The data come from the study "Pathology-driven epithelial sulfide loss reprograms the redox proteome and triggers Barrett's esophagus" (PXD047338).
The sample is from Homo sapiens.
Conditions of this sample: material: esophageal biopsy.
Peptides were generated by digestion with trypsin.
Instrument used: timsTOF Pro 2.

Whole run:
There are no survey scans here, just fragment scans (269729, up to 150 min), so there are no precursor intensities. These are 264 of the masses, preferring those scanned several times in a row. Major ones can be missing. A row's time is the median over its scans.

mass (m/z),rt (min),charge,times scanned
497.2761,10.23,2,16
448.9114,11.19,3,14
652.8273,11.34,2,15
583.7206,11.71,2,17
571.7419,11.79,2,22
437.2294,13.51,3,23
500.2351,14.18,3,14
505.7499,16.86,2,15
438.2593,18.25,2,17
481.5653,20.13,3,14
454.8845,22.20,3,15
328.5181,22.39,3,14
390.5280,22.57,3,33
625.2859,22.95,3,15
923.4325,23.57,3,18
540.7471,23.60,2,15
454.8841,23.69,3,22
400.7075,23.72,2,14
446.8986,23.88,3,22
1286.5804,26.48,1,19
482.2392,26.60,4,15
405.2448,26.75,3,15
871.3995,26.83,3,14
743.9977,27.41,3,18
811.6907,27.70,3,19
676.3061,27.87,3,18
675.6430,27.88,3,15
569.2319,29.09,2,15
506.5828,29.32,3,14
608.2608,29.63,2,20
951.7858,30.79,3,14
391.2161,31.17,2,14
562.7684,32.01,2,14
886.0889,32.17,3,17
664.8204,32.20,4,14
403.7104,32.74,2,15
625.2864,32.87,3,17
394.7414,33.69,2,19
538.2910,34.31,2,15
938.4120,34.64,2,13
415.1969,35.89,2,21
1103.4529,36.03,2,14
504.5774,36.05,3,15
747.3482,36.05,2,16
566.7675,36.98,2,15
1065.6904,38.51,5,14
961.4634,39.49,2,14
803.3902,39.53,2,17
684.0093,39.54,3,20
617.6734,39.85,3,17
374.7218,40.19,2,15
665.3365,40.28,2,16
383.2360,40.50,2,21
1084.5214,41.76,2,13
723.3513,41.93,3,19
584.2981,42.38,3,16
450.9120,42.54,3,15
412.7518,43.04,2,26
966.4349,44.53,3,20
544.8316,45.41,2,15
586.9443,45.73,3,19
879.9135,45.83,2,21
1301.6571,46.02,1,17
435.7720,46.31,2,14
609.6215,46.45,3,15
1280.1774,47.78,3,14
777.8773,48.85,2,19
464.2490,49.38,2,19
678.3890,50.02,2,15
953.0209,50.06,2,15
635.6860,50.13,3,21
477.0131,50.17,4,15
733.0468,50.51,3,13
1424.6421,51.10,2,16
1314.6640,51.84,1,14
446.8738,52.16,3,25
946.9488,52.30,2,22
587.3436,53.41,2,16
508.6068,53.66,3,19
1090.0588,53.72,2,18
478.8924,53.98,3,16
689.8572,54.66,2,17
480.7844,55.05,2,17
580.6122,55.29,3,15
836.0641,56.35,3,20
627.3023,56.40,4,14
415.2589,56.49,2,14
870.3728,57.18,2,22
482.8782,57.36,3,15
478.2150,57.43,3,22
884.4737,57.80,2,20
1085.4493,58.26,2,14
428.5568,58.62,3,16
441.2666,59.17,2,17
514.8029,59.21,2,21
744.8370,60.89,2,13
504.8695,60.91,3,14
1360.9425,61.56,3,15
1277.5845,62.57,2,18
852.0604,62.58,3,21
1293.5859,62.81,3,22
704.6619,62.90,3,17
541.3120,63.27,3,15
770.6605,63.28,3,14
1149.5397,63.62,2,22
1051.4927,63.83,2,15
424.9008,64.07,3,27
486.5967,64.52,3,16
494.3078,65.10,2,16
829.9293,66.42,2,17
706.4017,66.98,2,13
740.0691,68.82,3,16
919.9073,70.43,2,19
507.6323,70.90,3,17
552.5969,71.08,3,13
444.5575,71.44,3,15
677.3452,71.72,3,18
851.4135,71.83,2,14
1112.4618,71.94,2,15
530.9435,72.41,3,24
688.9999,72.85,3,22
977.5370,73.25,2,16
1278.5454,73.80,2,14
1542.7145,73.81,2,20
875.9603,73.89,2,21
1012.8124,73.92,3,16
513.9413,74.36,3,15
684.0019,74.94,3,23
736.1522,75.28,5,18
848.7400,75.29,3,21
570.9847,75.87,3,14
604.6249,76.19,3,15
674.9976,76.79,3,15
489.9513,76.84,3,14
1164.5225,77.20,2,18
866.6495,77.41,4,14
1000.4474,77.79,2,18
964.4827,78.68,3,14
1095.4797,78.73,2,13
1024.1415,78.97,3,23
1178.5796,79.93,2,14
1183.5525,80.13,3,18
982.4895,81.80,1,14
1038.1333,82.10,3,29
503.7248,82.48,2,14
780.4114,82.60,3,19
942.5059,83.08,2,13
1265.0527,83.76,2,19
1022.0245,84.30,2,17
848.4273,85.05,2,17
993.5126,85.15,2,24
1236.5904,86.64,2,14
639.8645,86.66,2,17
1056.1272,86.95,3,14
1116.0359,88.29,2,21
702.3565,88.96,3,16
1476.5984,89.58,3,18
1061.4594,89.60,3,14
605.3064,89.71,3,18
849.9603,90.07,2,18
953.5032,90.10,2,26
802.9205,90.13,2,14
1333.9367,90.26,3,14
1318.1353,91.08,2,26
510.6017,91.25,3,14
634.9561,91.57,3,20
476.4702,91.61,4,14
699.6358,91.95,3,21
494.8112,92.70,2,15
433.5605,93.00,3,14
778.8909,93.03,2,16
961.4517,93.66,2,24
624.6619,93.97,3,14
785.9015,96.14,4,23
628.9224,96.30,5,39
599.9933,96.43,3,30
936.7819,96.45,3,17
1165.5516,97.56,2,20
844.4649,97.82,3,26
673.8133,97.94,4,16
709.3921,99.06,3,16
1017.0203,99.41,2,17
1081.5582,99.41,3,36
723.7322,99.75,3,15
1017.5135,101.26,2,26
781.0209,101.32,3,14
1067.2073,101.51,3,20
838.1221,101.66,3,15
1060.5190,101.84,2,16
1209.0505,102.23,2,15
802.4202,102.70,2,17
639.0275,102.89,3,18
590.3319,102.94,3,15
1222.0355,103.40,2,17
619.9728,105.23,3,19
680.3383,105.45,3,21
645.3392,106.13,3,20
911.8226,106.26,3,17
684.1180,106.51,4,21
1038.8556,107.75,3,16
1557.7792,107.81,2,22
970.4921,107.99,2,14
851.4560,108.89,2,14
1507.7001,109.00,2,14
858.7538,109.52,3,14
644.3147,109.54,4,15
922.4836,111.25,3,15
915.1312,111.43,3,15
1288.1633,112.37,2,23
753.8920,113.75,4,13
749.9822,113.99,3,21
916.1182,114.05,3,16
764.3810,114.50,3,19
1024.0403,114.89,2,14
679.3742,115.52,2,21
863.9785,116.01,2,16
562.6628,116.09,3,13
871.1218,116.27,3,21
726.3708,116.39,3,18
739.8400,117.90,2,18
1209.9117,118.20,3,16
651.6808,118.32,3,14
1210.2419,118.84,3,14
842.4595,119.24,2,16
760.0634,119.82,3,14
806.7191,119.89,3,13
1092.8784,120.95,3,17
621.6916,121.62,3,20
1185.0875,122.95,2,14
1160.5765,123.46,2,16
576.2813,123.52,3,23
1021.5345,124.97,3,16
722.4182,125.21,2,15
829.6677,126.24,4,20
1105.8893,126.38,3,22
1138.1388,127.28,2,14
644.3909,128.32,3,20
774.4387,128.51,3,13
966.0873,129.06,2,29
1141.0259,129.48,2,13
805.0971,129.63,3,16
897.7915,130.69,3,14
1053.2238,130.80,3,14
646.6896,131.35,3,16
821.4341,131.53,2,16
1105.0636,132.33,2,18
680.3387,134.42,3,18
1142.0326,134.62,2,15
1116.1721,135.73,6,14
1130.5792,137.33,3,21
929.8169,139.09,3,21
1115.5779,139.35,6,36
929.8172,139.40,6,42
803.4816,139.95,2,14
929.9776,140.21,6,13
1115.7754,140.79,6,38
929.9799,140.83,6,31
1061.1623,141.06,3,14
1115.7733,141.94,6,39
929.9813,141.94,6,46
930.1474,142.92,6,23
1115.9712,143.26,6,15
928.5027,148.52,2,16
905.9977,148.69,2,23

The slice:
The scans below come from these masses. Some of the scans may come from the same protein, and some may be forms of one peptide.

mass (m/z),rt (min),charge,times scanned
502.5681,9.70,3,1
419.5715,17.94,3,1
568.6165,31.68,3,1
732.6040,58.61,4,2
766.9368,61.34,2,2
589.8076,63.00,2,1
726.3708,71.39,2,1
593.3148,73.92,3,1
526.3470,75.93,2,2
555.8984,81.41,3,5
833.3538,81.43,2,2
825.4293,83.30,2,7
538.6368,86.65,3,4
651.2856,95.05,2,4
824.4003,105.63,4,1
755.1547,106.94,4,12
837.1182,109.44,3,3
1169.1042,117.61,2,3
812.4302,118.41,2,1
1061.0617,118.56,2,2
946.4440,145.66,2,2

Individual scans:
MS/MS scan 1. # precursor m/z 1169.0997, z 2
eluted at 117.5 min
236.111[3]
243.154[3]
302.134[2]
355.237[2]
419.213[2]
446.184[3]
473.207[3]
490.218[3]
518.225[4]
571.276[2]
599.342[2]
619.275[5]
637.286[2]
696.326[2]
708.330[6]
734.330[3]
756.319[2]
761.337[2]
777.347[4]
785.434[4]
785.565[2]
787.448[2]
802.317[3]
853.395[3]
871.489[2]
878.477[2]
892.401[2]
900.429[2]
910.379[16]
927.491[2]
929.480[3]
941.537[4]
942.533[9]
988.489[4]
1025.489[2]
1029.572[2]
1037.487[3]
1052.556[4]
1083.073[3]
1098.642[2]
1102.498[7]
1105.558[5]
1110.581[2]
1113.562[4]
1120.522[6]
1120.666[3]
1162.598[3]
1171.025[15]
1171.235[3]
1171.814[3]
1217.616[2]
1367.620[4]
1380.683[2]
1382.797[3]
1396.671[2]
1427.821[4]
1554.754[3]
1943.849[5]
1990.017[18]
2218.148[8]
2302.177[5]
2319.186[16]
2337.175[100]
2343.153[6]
Suggested sequence: TATESFASDPILYRPVAVALDT
Est. probability: 99%
Other candidates: n/a
Peak assignments: 419.213 y4; 785.434 y8; 941.537 y9; 1427.821 y13; 1083.073 y20^2; 490.218 b5; 637.286 b6; 708.330 b7; 910.379 b9; 1120.522 b11; 1396.671 b13; 1990.017 b19; 2218.148 b21; 619.275 b6-H2O; 777.347 b8-H2O; 1102.498 b11-H2O; 302.134 internal ATE; 355.237 internal AVAL

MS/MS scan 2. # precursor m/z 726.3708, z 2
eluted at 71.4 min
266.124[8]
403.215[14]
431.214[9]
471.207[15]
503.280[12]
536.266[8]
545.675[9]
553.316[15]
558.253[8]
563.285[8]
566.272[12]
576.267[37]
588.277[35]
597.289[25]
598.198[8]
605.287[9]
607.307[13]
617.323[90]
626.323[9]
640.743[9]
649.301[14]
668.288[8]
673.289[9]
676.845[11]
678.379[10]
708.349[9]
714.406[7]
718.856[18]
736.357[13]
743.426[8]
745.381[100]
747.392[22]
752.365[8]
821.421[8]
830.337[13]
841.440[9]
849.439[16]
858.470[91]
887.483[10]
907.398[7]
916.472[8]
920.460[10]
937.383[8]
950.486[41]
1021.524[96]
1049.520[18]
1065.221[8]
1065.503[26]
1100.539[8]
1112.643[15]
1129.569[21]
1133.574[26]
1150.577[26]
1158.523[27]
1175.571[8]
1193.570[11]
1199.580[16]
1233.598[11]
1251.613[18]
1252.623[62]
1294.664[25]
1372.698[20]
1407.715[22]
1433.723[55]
Suggested sequence: SLTEYLQNVEQK
Est. probability: 99%
Other candidates: n/a
Peak assignments: 503.280 y4; 617.323 y5; 745.381 y6; 858.470 y7; 1021.524 y8; 1150.577 y9; 1251.613 y10; 626.323 y10^2; 431.214 b4; 841.440 y7-NH3; 1233.598 y10-H2O; 576.267 b5-H2O; 403.215 a4
Probable second peptide in the scan: FLQDTIEEM[Oxidation]ALK (2+), giving 605.287 b5; 607.307 y5; 736.357 y6; 849.439 y7; 950.486 y8; 1065.503 y9; 1193.570 y10

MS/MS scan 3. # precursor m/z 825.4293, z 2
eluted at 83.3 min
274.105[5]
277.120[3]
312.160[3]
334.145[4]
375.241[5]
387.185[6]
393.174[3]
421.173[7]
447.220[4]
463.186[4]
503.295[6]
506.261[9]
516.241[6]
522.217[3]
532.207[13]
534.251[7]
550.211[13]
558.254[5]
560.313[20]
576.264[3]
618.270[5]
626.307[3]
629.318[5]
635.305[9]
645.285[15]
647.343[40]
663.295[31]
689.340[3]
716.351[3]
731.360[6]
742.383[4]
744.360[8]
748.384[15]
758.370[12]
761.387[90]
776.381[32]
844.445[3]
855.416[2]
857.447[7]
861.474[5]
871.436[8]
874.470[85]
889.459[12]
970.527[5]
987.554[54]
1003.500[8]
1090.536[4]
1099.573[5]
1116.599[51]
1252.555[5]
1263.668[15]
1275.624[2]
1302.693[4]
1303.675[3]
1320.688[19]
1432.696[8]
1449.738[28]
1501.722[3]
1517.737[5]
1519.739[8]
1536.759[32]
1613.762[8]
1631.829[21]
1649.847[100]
Suggested sequence: ISEGFELLNSGQSIR
Est. probability: 99%
Other candidates: n/a
Peak assignments: 503.295 y4; 560.313 y5; 647.343 y6; 761.387 y7; 874.470 y8; 987.554 y9; 1116.599 y10; 1263.668 y11; 1320.688 y12; 1449.738 y13; 1536.759 y14; 387.185 b4; 534.251 b5; 663.295 b6; 776.381 b7; 889.459 b8; 1003.500 b9; 1090.536 b10; 1275.624 b12; 744.360 y7-NH3; 857.447 y8-NH3; 970.527 y9-NH3; 1099.573 y10-NH3; 1302.693 y12-H2O; 1303.675 y12-NH3; 1432.696 y13-NH3; 716.351 y13-H2O^2; 1519.739 y14-NH3; 516.241 b5-H2O; 645.285 b6-H2O; 758.370 b7-H2O; 506.261 a5; 635.305 a6; 748.384 a7; 861.474 a8; 1649.847 p; 421.173 internal SEGF; 447.220 internal GFEL

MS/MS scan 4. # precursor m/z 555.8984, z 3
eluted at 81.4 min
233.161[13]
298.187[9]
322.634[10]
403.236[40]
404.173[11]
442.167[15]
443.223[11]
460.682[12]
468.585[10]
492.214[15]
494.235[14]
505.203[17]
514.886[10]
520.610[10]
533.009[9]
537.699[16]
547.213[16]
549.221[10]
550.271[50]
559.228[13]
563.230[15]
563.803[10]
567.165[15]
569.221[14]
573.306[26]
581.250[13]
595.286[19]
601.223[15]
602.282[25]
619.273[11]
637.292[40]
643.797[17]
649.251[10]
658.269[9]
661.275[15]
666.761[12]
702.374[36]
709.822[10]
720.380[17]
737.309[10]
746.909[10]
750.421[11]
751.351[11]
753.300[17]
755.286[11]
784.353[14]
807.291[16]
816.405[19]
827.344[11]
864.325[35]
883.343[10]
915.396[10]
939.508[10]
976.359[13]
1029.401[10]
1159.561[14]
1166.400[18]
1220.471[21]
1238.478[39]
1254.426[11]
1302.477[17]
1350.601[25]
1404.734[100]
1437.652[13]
Suggested sequence: DSLLQDGEFSM[Oxidation]DLR, carrying an aluminium ion in place of three protons (+23.958 Da) at an undetermined site
Est. probability: 40%
Other candidates: n/a
Peak assignments: 403.236 y3; 550.271 y4; 637.292 y5; 784.353 y6; 581.250 b5; 753.300 b7; 1029.401 b9; 563.230 b5-H2O; 864.325 b8-H2O

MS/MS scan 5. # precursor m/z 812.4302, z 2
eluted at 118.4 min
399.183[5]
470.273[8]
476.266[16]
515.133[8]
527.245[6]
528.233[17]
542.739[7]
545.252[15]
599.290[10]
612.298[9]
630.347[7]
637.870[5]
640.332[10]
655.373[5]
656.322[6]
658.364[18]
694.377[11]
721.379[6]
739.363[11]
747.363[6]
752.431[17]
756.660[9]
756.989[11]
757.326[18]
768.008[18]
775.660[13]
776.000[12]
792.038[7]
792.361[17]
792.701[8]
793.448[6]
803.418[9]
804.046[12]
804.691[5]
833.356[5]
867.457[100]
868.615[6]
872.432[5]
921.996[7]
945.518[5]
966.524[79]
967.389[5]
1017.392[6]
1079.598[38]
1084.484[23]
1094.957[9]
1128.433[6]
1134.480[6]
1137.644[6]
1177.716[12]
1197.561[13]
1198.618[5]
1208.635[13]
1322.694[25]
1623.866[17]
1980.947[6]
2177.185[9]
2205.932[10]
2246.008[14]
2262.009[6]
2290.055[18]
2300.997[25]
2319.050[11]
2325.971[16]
Suggested sequence: STLNELVDYITISR
Est. probability: 90%
Other candidates: n/a
Peak assignments: 752.431 y6; 867.457 y7; 966.524 y8; 1079.598 y9; 1208.635 y10; 1322.694 y11; 545.252 b5; 872.432 b8; 399.183 b4-NH3; 527.245 b5-H2O; 528.233 b5-NH3; 640.332 b6-H2O; 803.418 p-H2O^2

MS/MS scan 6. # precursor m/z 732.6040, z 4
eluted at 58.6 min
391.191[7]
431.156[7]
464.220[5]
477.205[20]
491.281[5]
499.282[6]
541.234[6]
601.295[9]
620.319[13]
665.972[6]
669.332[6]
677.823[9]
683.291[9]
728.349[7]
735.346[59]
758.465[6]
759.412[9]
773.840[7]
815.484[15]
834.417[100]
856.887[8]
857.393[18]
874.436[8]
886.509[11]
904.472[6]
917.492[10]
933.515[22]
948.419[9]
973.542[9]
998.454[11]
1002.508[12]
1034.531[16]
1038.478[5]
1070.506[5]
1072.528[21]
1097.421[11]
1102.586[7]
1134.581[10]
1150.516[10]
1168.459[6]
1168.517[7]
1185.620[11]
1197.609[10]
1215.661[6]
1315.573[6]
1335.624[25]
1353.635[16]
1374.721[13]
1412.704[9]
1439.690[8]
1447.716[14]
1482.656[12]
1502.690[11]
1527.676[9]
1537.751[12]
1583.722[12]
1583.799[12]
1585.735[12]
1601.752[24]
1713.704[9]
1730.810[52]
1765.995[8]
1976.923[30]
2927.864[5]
Suggested sequence: GKPVHHFM[Oxidation]NTSTFTEYTVVDESSVAK
Est. probability: 90%
Other candidates: n/a
Peak assignments: 491.281 y5; 620.319 y6; 735.346 y7; 834.417 y8; 1034.531 y10; 1197.609 y11; 1353.635 b12; 1601.752 b14; 1730.810 b15; 1335.624 b12-H2O; 1537.751 b14-CH4SO; 1583.722 b14-H2O; 856.887 b15-H2O^2; 857.393 b15-NH3^2; 1038.478 b18-H2O^2; 728.349 p-NH3^4
Probable second peptide in the scan: TM[Oxidation]LESAGGLIQTAR (2+), giving 886.509 y9; 973.542 y10; 1102.586 y11; 1215.661 y12

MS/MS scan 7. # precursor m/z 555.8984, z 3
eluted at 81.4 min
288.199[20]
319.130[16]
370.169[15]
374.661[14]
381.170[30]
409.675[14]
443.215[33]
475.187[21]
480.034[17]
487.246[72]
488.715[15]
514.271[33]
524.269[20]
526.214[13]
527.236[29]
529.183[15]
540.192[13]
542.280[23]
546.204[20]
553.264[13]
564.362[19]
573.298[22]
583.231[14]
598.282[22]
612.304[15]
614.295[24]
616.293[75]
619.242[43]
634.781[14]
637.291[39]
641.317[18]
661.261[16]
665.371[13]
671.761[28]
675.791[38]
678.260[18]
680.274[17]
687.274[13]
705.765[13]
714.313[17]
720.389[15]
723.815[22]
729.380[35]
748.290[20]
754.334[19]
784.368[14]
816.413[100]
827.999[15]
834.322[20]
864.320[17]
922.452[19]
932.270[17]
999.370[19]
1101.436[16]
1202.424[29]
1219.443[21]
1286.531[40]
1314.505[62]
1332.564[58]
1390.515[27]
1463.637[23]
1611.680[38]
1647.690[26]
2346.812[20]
Suggested sequence: DSLLQDGEFSM[Oxidation]DLR and an aluminium ion in place of three protons (+23.958 Da), position not fixed by the fragments
Est. probability: 40%
Other candidates: n/a
Peak assignments: 288.199 y2; 637.291 y5; 784.368 y6; 619.242 y10^2; 675.791 y11^2; 1463.637 y12; 573.298 y5-CH4SO; 546.204 y9-H2O^2; 1219.443 y10-H2O; 1332.564 y11-H2O; 723.815 y12-NH3^2; 678.260 b6-H2O; 864.320 b8-H2O; 1314.505 b12-CH4SO

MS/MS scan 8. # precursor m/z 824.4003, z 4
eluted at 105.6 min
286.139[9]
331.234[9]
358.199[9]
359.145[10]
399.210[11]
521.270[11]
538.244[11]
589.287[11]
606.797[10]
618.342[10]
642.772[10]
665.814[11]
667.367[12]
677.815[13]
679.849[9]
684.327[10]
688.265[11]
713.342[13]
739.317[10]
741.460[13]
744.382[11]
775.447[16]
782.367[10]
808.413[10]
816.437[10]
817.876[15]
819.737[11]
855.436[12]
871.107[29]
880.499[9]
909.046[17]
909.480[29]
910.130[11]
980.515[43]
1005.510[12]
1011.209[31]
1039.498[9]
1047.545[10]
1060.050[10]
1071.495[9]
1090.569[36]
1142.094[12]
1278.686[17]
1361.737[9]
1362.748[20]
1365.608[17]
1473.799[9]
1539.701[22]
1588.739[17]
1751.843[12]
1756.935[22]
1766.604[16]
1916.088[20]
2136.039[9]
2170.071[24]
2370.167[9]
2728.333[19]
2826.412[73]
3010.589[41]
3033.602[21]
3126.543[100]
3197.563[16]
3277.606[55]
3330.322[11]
Suggested sequence: none found

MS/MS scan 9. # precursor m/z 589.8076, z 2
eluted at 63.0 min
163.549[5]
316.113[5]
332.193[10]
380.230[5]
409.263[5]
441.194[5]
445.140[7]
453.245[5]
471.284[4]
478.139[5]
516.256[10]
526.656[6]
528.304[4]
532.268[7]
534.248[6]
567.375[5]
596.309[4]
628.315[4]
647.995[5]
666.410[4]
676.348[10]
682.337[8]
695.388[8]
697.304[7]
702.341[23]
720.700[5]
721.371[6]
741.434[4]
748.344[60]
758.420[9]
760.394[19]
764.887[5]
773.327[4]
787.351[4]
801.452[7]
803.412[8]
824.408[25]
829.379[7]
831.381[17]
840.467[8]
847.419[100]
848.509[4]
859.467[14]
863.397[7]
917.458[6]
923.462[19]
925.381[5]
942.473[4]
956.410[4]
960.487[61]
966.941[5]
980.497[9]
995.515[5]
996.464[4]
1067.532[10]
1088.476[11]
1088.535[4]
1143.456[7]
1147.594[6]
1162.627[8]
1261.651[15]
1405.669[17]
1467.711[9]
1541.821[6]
Suggested sequence: AFIVTDEDIR
Est. probability: 90%
Other candidates: n/a
Peak assignments: 532.268 y4; 748.344 y6; 847.419 y7; 960.487 y8; 332.193 b3; 942.473 y8-H2O

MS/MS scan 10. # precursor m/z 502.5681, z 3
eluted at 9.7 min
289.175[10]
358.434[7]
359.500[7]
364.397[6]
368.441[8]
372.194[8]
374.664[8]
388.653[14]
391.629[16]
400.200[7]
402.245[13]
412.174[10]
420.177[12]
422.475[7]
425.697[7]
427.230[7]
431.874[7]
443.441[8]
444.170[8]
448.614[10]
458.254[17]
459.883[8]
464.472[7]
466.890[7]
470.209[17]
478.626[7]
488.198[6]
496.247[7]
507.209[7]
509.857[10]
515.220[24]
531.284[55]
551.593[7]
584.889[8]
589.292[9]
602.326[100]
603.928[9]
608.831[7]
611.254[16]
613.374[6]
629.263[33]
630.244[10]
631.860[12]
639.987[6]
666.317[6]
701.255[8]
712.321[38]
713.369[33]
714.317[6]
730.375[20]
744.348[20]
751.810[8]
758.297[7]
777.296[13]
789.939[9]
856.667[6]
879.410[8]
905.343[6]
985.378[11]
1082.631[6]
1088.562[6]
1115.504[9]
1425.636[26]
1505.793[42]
Suggested sequence: RDQDNM[Oxidation]QAELNR
Est. probability: 90%
Other candidates: n/a
Peak assignments: 402.245 y3; 531.284 y4; 602.326 y5; 730.375 y6; 400.200 b3; 515.220 b4; 629.263 b5; 388.653 b6^2; 488.198 b8^2; 611.254 b5-H2O; 758.297 b6-H2O; 444.170 b7-NH3^2; 372.194 a3

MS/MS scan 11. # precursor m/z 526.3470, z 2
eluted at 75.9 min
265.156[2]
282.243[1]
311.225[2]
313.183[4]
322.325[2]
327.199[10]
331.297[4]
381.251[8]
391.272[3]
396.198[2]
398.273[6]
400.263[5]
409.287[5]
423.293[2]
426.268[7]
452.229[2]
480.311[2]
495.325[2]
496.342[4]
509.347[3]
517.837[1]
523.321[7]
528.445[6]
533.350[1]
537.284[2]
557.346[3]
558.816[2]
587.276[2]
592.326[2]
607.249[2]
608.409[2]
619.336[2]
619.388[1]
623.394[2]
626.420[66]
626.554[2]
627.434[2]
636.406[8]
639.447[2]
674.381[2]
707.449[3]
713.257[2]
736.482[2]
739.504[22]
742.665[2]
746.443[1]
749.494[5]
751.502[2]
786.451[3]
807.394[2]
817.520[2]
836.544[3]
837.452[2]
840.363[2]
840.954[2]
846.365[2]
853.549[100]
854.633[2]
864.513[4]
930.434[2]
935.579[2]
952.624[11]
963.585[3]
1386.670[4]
Suggested sequence: VVNIVPVIAK
Est. probability: 90%
Other candidates: n/a
Peak assignments: 626.420 y6; 739.504 y7; 853.549 y8; 952.624 y9; 313.183 b3; 426.268 b4; 935.579 y9-NH3; 817.520 b8-NH3; 398.273 a4; 517.837 p-NH3^2; 327.199 internal VNI

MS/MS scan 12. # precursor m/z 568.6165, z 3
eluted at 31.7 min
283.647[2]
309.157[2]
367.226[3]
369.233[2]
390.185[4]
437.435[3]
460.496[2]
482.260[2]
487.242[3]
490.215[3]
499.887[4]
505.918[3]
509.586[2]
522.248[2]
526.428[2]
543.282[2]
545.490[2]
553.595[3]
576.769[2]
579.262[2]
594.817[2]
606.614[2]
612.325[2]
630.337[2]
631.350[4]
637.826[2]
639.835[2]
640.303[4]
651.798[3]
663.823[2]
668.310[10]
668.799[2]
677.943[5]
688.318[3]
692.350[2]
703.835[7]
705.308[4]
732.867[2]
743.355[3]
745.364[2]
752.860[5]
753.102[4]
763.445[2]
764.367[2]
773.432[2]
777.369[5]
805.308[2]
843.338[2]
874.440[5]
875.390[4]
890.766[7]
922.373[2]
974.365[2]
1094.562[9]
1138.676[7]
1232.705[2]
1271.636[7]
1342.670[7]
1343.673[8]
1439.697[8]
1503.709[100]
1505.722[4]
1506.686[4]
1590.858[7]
Suggested sequence: LSPAGEM[Oxidation]KPM[Oxidation]PLSEGK
Est. probability: 90%
Other candidates: n/a
Peak assignments: 630.337 y6; 777.369 y7; 874.440 y8; 668.310 y12^2; 703.835 y13^2; 1503.709 y14; 612.325 y6-H2O; 743.355 y14-H2O^2

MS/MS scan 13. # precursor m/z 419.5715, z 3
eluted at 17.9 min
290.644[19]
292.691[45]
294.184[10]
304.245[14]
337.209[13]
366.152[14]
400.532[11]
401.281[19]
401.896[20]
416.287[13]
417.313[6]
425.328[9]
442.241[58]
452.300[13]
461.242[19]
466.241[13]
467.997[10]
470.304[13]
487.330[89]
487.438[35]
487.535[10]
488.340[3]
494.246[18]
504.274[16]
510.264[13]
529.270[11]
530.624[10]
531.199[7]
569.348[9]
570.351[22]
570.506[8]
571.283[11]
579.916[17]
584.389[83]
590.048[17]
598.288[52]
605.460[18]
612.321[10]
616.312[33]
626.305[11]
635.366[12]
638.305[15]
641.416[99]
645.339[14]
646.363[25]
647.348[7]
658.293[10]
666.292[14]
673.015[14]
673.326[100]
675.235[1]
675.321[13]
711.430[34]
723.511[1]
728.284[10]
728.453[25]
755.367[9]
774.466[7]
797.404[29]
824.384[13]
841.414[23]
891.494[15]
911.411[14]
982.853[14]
Suggested sequence: RLGDSSGPALKR
Est. probability: 99%
Other candidates: n/a
Peak assignments: 487.330 y4; 584.389 y5; 641.416 y6; 728.453 y7; 442.241 b4; 529.270 b5; 616.312 b6; 673.326 b7; 841.414 b9; 470.304 y4-NH3; 598.288 b6-H2O; 824.384 b9-NH3

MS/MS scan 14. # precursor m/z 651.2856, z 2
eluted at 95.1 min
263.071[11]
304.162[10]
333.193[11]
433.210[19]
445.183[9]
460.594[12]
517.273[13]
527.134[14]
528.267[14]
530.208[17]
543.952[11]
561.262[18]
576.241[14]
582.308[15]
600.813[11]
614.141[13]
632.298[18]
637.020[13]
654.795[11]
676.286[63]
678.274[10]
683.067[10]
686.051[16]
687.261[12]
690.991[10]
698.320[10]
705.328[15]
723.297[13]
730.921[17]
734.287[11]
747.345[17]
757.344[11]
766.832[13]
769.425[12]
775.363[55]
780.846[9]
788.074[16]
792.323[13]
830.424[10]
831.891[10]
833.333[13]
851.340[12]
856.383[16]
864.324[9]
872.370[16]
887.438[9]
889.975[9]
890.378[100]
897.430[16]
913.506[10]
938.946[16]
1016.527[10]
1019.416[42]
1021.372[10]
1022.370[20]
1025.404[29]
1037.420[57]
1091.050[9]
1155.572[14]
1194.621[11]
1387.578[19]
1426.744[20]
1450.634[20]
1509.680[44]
Suggested sequence: FGVEQDVDM[Oxidation]VF
Est. probability: 99%
Other candidates: n/a
Peak assignments: 304.162 b3; 433.210 b4; 561.262 b5; 676.286 b6; 775.363 b7; 890.378 b8; 1037.420 b9; 723.297 y6-H2O; 851.340 y7-H2O; 757.344 b7-H2O; 872.370 b8-H2O; 1019.416 b9-H2O

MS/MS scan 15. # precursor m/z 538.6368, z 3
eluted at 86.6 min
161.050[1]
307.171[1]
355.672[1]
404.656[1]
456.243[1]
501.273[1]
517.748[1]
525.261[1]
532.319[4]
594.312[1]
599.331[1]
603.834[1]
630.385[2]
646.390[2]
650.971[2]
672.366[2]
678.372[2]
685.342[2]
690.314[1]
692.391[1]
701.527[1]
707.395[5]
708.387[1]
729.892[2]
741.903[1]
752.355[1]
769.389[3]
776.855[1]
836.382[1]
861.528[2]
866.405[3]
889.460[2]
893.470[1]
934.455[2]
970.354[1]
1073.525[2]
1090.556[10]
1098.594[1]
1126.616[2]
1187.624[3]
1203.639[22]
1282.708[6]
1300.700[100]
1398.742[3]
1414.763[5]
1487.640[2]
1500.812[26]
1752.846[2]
Suggested sequence: ISLPLGSEERPFLR
Est. probability: 90%
Other candidates: n/a
Peak assignments: 532.319 y4; 1090.556 y9; 1203.639 y10; 1300.700 y11; 707.395 y12^2; 1500.812 y13; 1073.525 y9-NH3; 1282.708 y11-H2O; 741.903 y13-H2O^2

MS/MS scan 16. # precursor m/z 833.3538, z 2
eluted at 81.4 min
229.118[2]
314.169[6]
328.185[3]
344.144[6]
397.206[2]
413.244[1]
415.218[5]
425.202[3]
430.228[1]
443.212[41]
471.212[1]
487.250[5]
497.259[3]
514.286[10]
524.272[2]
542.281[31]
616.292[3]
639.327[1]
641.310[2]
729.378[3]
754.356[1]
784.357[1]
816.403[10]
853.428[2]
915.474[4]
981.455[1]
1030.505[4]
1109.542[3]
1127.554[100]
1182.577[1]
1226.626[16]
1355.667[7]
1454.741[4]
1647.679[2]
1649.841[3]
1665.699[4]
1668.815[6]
Suggested sequence: DSLLQDGEFSM[Oxidation]DLR with an aluminium ion in place of three protons (+23.958 Da) (unlocalised)
Est. probability: 40%
Other candidates: n/a
Peak assignments: 784.357 y6; 1665.699 p

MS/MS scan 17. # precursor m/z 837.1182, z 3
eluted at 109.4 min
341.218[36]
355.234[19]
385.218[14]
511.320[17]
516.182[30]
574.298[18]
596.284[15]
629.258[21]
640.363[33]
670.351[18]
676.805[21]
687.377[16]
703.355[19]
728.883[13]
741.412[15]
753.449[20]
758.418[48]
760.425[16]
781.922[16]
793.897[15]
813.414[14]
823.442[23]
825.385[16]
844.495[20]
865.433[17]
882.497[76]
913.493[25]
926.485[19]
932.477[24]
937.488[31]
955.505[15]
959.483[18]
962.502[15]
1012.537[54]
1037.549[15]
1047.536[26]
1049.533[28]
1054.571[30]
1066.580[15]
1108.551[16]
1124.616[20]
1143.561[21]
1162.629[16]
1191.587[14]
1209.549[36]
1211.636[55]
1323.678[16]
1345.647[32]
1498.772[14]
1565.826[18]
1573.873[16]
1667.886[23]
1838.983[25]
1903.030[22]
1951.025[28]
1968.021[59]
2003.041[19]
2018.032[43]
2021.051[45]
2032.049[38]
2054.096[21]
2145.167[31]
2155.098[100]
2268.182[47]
Suggested sequence: AAVLWEQKQPFSIEEIEVAPPK
Est. probability: 99%
Other candidates: n/a
Peak assignments: 341.218 y3; 511.320 y5; 640.363 y6; 753.449 y7; 882.497 y8; 1124.616 y10; 1211.636 y11; 2155.098 y18; 2268.182 y19; 355.234 b4; 670.351 b6; 1054.571 b9; 1049.533 b18^2; 1565.826 y14-H2O; 1951.025 y17-H2O; 1037.549 b9-NH3; 926.485 b16-H2O^2; 385.218 internal QKQ

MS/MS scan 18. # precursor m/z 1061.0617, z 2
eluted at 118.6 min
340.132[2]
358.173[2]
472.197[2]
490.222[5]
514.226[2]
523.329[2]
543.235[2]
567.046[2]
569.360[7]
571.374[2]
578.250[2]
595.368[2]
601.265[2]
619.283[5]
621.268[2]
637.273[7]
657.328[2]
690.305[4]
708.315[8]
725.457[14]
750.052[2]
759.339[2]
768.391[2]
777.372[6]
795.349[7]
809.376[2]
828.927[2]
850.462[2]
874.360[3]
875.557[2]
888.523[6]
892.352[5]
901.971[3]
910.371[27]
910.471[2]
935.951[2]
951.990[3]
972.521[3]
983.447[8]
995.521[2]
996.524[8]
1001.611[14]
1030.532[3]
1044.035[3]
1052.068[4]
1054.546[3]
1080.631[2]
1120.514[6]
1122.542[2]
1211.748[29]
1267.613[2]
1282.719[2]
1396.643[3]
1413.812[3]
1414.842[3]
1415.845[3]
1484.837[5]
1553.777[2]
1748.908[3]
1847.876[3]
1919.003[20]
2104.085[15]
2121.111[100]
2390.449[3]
Relative to scan 1, the neutral mass is about 216.08 Da lighter. Recurring here: scan 1's b5, b6, b7, b9, b11 and b13. Shifted by that mass: scan 1's y8 to 569.360 (y6 here), y9 to 725.457 (y7 here), y13 to 1211.748 (y11 here).
Suggested sequence: TATESFASDPILYRPVAVAL
Est. probability: 99%
Other candidates: n/a
Peak assignments: 569.360 y6; 725.457 y7; 888.523 y8; 1001.611 y9; 1211.748 y11; 1413.812 y13; 1484.837 y14; 490.222 b5; 637.273 b6; 708.315 b7; 795.349 b8; 910.371 b9; 1120.514 b11; 1396.643 b13; 1748.908 b16; 910.471 b17^2; 1919.003 b18; 995.521 b19^2; 472.197 b5-H2O; 619.283 b6-H2O; 690.305 b7-H2O; 892.352 b9-H2O; 1052.068 p-H2O^2; 2121.111 p

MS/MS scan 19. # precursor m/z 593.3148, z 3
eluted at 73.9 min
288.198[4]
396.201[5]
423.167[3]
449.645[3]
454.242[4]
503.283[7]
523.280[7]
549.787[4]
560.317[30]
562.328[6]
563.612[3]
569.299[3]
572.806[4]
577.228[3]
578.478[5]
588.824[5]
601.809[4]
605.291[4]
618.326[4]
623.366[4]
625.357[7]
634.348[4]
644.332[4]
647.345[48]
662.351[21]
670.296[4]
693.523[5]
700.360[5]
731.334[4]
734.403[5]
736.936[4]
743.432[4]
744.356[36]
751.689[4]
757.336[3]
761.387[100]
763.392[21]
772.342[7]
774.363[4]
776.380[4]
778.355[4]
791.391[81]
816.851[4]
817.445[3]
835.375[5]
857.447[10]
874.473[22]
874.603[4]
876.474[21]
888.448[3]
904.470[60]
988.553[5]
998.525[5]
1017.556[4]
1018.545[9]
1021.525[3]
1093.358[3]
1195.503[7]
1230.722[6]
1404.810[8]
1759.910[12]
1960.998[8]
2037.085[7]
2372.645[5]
Relative to scan 3, the neutral mass is about 128.08 Da heavier. The peaks in common include scan 3's y5, y6, y7 and y8. Shifted by that mass: scan 3's b6 to 791.391 (b7 here), b7 to 904.470 (b8 here), b8 to 1017.556 (b9 here).
Suggested sequence: KISEGFELLNSGQSIR
Est. probability: 90%
Other candidates: n/a
Peak assignments: 288.198 y2; 560.317 y5; 647.345 y6; 761.387 y7; 874.473 y8; 662.351 b6; 791.391 b7; 396.201 b7^2; 904.470 b8; 1017.556 b9; 744.356 y7-NH3; 857.447 y8-NH3; 644.332 b6-H2O; 774.363 b7-NH3; 763.392 a7; 876.474 a8; 503.283 internal FELL

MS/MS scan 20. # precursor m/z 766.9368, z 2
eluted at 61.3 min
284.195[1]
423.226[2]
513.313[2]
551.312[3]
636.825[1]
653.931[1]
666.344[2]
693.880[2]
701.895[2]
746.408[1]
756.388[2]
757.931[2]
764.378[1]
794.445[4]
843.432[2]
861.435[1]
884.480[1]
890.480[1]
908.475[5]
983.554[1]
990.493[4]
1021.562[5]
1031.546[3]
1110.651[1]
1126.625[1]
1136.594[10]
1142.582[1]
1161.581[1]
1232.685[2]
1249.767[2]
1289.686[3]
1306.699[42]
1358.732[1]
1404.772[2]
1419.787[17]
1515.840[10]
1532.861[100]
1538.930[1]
Suggested sequence: IIGIDLNKDKFEK
Est. probability: 99%
Other candidates: n/a
Peak assignments: 423.226 y3; 551.312 y4; 666.344 y5; 794.445 y6; 908.475 y7; 1021.562 y8; 1136.594 y9; 1306.699 y11; 1419.787 y12; 284.195 b3; 1110.651 b10; 693.880 b12^2; 890.480 y7-H2O; 1289.686 y11-NH3; 701.895 y12-NH3^2; 757.931 p-H2O^2; 1532.861 p

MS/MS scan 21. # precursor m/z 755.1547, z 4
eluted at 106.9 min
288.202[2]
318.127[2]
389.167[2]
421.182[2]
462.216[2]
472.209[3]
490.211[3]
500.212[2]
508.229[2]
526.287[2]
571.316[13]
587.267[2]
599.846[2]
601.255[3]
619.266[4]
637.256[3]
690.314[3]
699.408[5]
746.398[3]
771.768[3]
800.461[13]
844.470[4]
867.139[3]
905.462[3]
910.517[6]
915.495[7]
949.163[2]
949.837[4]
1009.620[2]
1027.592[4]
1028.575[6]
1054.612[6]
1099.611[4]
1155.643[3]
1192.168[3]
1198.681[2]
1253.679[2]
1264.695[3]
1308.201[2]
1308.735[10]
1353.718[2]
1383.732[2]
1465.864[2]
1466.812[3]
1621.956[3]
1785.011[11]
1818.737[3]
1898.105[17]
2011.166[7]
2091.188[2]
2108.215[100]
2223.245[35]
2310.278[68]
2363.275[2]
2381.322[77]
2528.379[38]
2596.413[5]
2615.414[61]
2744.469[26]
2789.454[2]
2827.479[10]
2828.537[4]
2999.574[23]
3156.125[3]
Relative to scan 1, this peptide measures about 680.40 Da heavier. The peaks in common include that scan's b5. Moved by the same mass: scan 1's y4 to 1099.611 (y10 here), y8 to 1465.864 (y14 here), y9 to 1621.956 (y15 here), y13 to 2108.215 (y19 here).
Suggested sequence: TATESFASDPILYRPVAVALDTKGPEIR
Est. probability: 99%
Other candidates: n/a
Peak assignments: 288.202 y2; 571.316 y5; 699.408 y6; 800.461 y7; 915.495 y8; 1028.575 y9; 1099.611 y10; 1198.681 y11; 599.846 y11^2; 1465.864 y14; 1621.956 y15; 1785.011 y16; 1898.105 y17; 2011.166 y18; 2108.215 y19; 1054.612 y19^2; 2223.245 y20; 2310.278 y21; 1155.643 y21^2; 2381.322 y22; 2528.379 y23; 1264.695 y23^2; 2615.414 y24; 1308.201 y24^2; 2744.469 y25; 949.163 y26^3; 490.211 b5; 2091.188 y19-NH3; 2363.275 y22-H2O; 2827.479 y26-H2O; 472.209 b5-H2O; 619.266 b6-H2O; 690.314 b7-H2O; 462.216 a5; 318.127 internal TES; 389.167 internal ATES

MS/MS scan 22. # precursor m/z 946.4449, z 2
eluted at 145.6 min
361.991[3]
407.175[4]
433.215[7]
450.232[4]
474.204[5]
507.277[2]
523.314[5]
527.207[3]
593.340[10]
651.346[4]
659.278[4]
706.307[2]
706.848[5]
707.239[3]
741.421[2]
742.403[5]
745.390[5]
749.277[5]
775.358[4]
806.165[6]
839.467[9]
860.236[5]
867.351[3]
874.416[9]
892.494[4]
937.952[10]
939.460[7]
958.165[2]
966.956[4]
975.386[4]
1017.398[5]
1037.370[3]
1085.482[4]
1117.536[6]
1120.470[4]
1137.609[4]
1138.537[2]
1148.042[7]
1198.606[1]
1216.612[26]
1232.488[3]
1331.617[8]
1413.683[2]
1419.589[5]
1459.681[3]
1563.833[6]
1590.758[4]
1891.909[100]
Suggested sequence: FGVEQDVDM[Dioxidation]VFASFIR
Est. probability: 40%
Other candidates: n/a
Peak assignments: 593.340 y5; 839.467 y7; 1117.536 y9; 1216.612 y10; 1331.617 y11; 1459.681 y12; 433.215 b4; 775.358 b7; 1198.606 y10-H2O; 659.278 b6-NH3; 937.952 p-NH3^2

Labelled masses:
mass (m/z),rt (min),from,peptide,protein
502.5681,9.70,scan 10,RDQDNM[Oxidation]QAELNR,KIF5B
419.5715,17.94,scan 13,RLGDSSGPALKR,SEPTIN9
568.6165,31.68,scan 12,LSPAGEM[Oxidation]KPM[Oxidation]PLSEGK,BCL2L13
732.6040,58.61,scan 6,GKPVHHFM[Oxidation]NTSTFTEYTVVDESSVAK,ADH7
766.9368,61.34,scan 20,IIGIDLNKDKFEK,ADH7
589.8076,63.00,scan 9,AFIVTDEDIR,MBD2
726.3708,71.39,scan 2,SLTEYLQNVEQK,KIF5B
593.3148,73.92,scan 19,KISEGFELLNSGQSIR,ADH7
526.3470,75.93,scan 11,VVNIVPVIAK,SEPTIN9
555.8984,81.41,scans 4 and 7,DSLLQDGEFSM[Oxidation]DLR + an aluminium ion in place of three protons (+23.958 Da) (site open) (only a guess),"PFN1, if the peptide is right"
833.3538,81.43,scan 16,DSLLQDGEFSM[Oxidation]DLR with an aluminium ion in place of three protons (+23.958 Da) (unlocalised) (only a guess),"PFN1, if the peptide is right"
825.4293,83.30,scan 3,ISEGFELLNSGQSIR,ADH7
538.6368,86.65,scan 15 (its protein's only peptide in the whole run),ISLPLGSEERPFLR,SEMA4B (rests on one peptide)
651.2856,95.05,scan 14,FGVEQDVDM[Oxidation]VF,PKM
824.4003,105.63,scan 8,unknown,-
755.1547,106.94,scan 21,TATESFASDPILYRPVAVALDTKGPEIR,PKM
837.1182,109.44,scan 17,AAVLWEQKQPFSIEEIEVAPPK,ADH7
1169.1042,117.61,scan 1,TATESFASDPILYRPVAVALDT,PKM
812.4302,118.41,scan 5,STLNELVDYITISR,PPP2R5E
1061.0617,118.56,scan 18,TATESFASDPILYRPVAVAL,PKM
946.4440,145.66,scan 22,FGVEQDVDM[Dioxidation]VFASFIR (only a guess),"PKM, if the peptide is right"

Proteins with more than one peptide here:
- Scans 1, 14, 18 and 21: 4 peptides of Pyruvate kinase PKM (PKM, P14618). These scans cover residues 93-120 and 231-241 of its 531 residues. Scan 22 may belong here too.
- Scans 2 and 10: 2 peptides of Kinesin-1 heavy chain (KIF5B, P33176). These scans cover residues 465-476 and 645-656 of its 963 residues.
- Scans 3, 6, 17, 19 and 20: 5 peptides of All-trans-retinol dehydrogenase [NAD(+)] ADH7 (ADH7, P40394). These scans cover residues 24-45, 146-171, 231-243 and 366-381 of its 386 residues.
- Scans 11 and 13: 2 peptides of Septin-9 (SEPTIN9, Q9UHD8). These scans cover residues 18-29 and 436-445 of its 586 residues.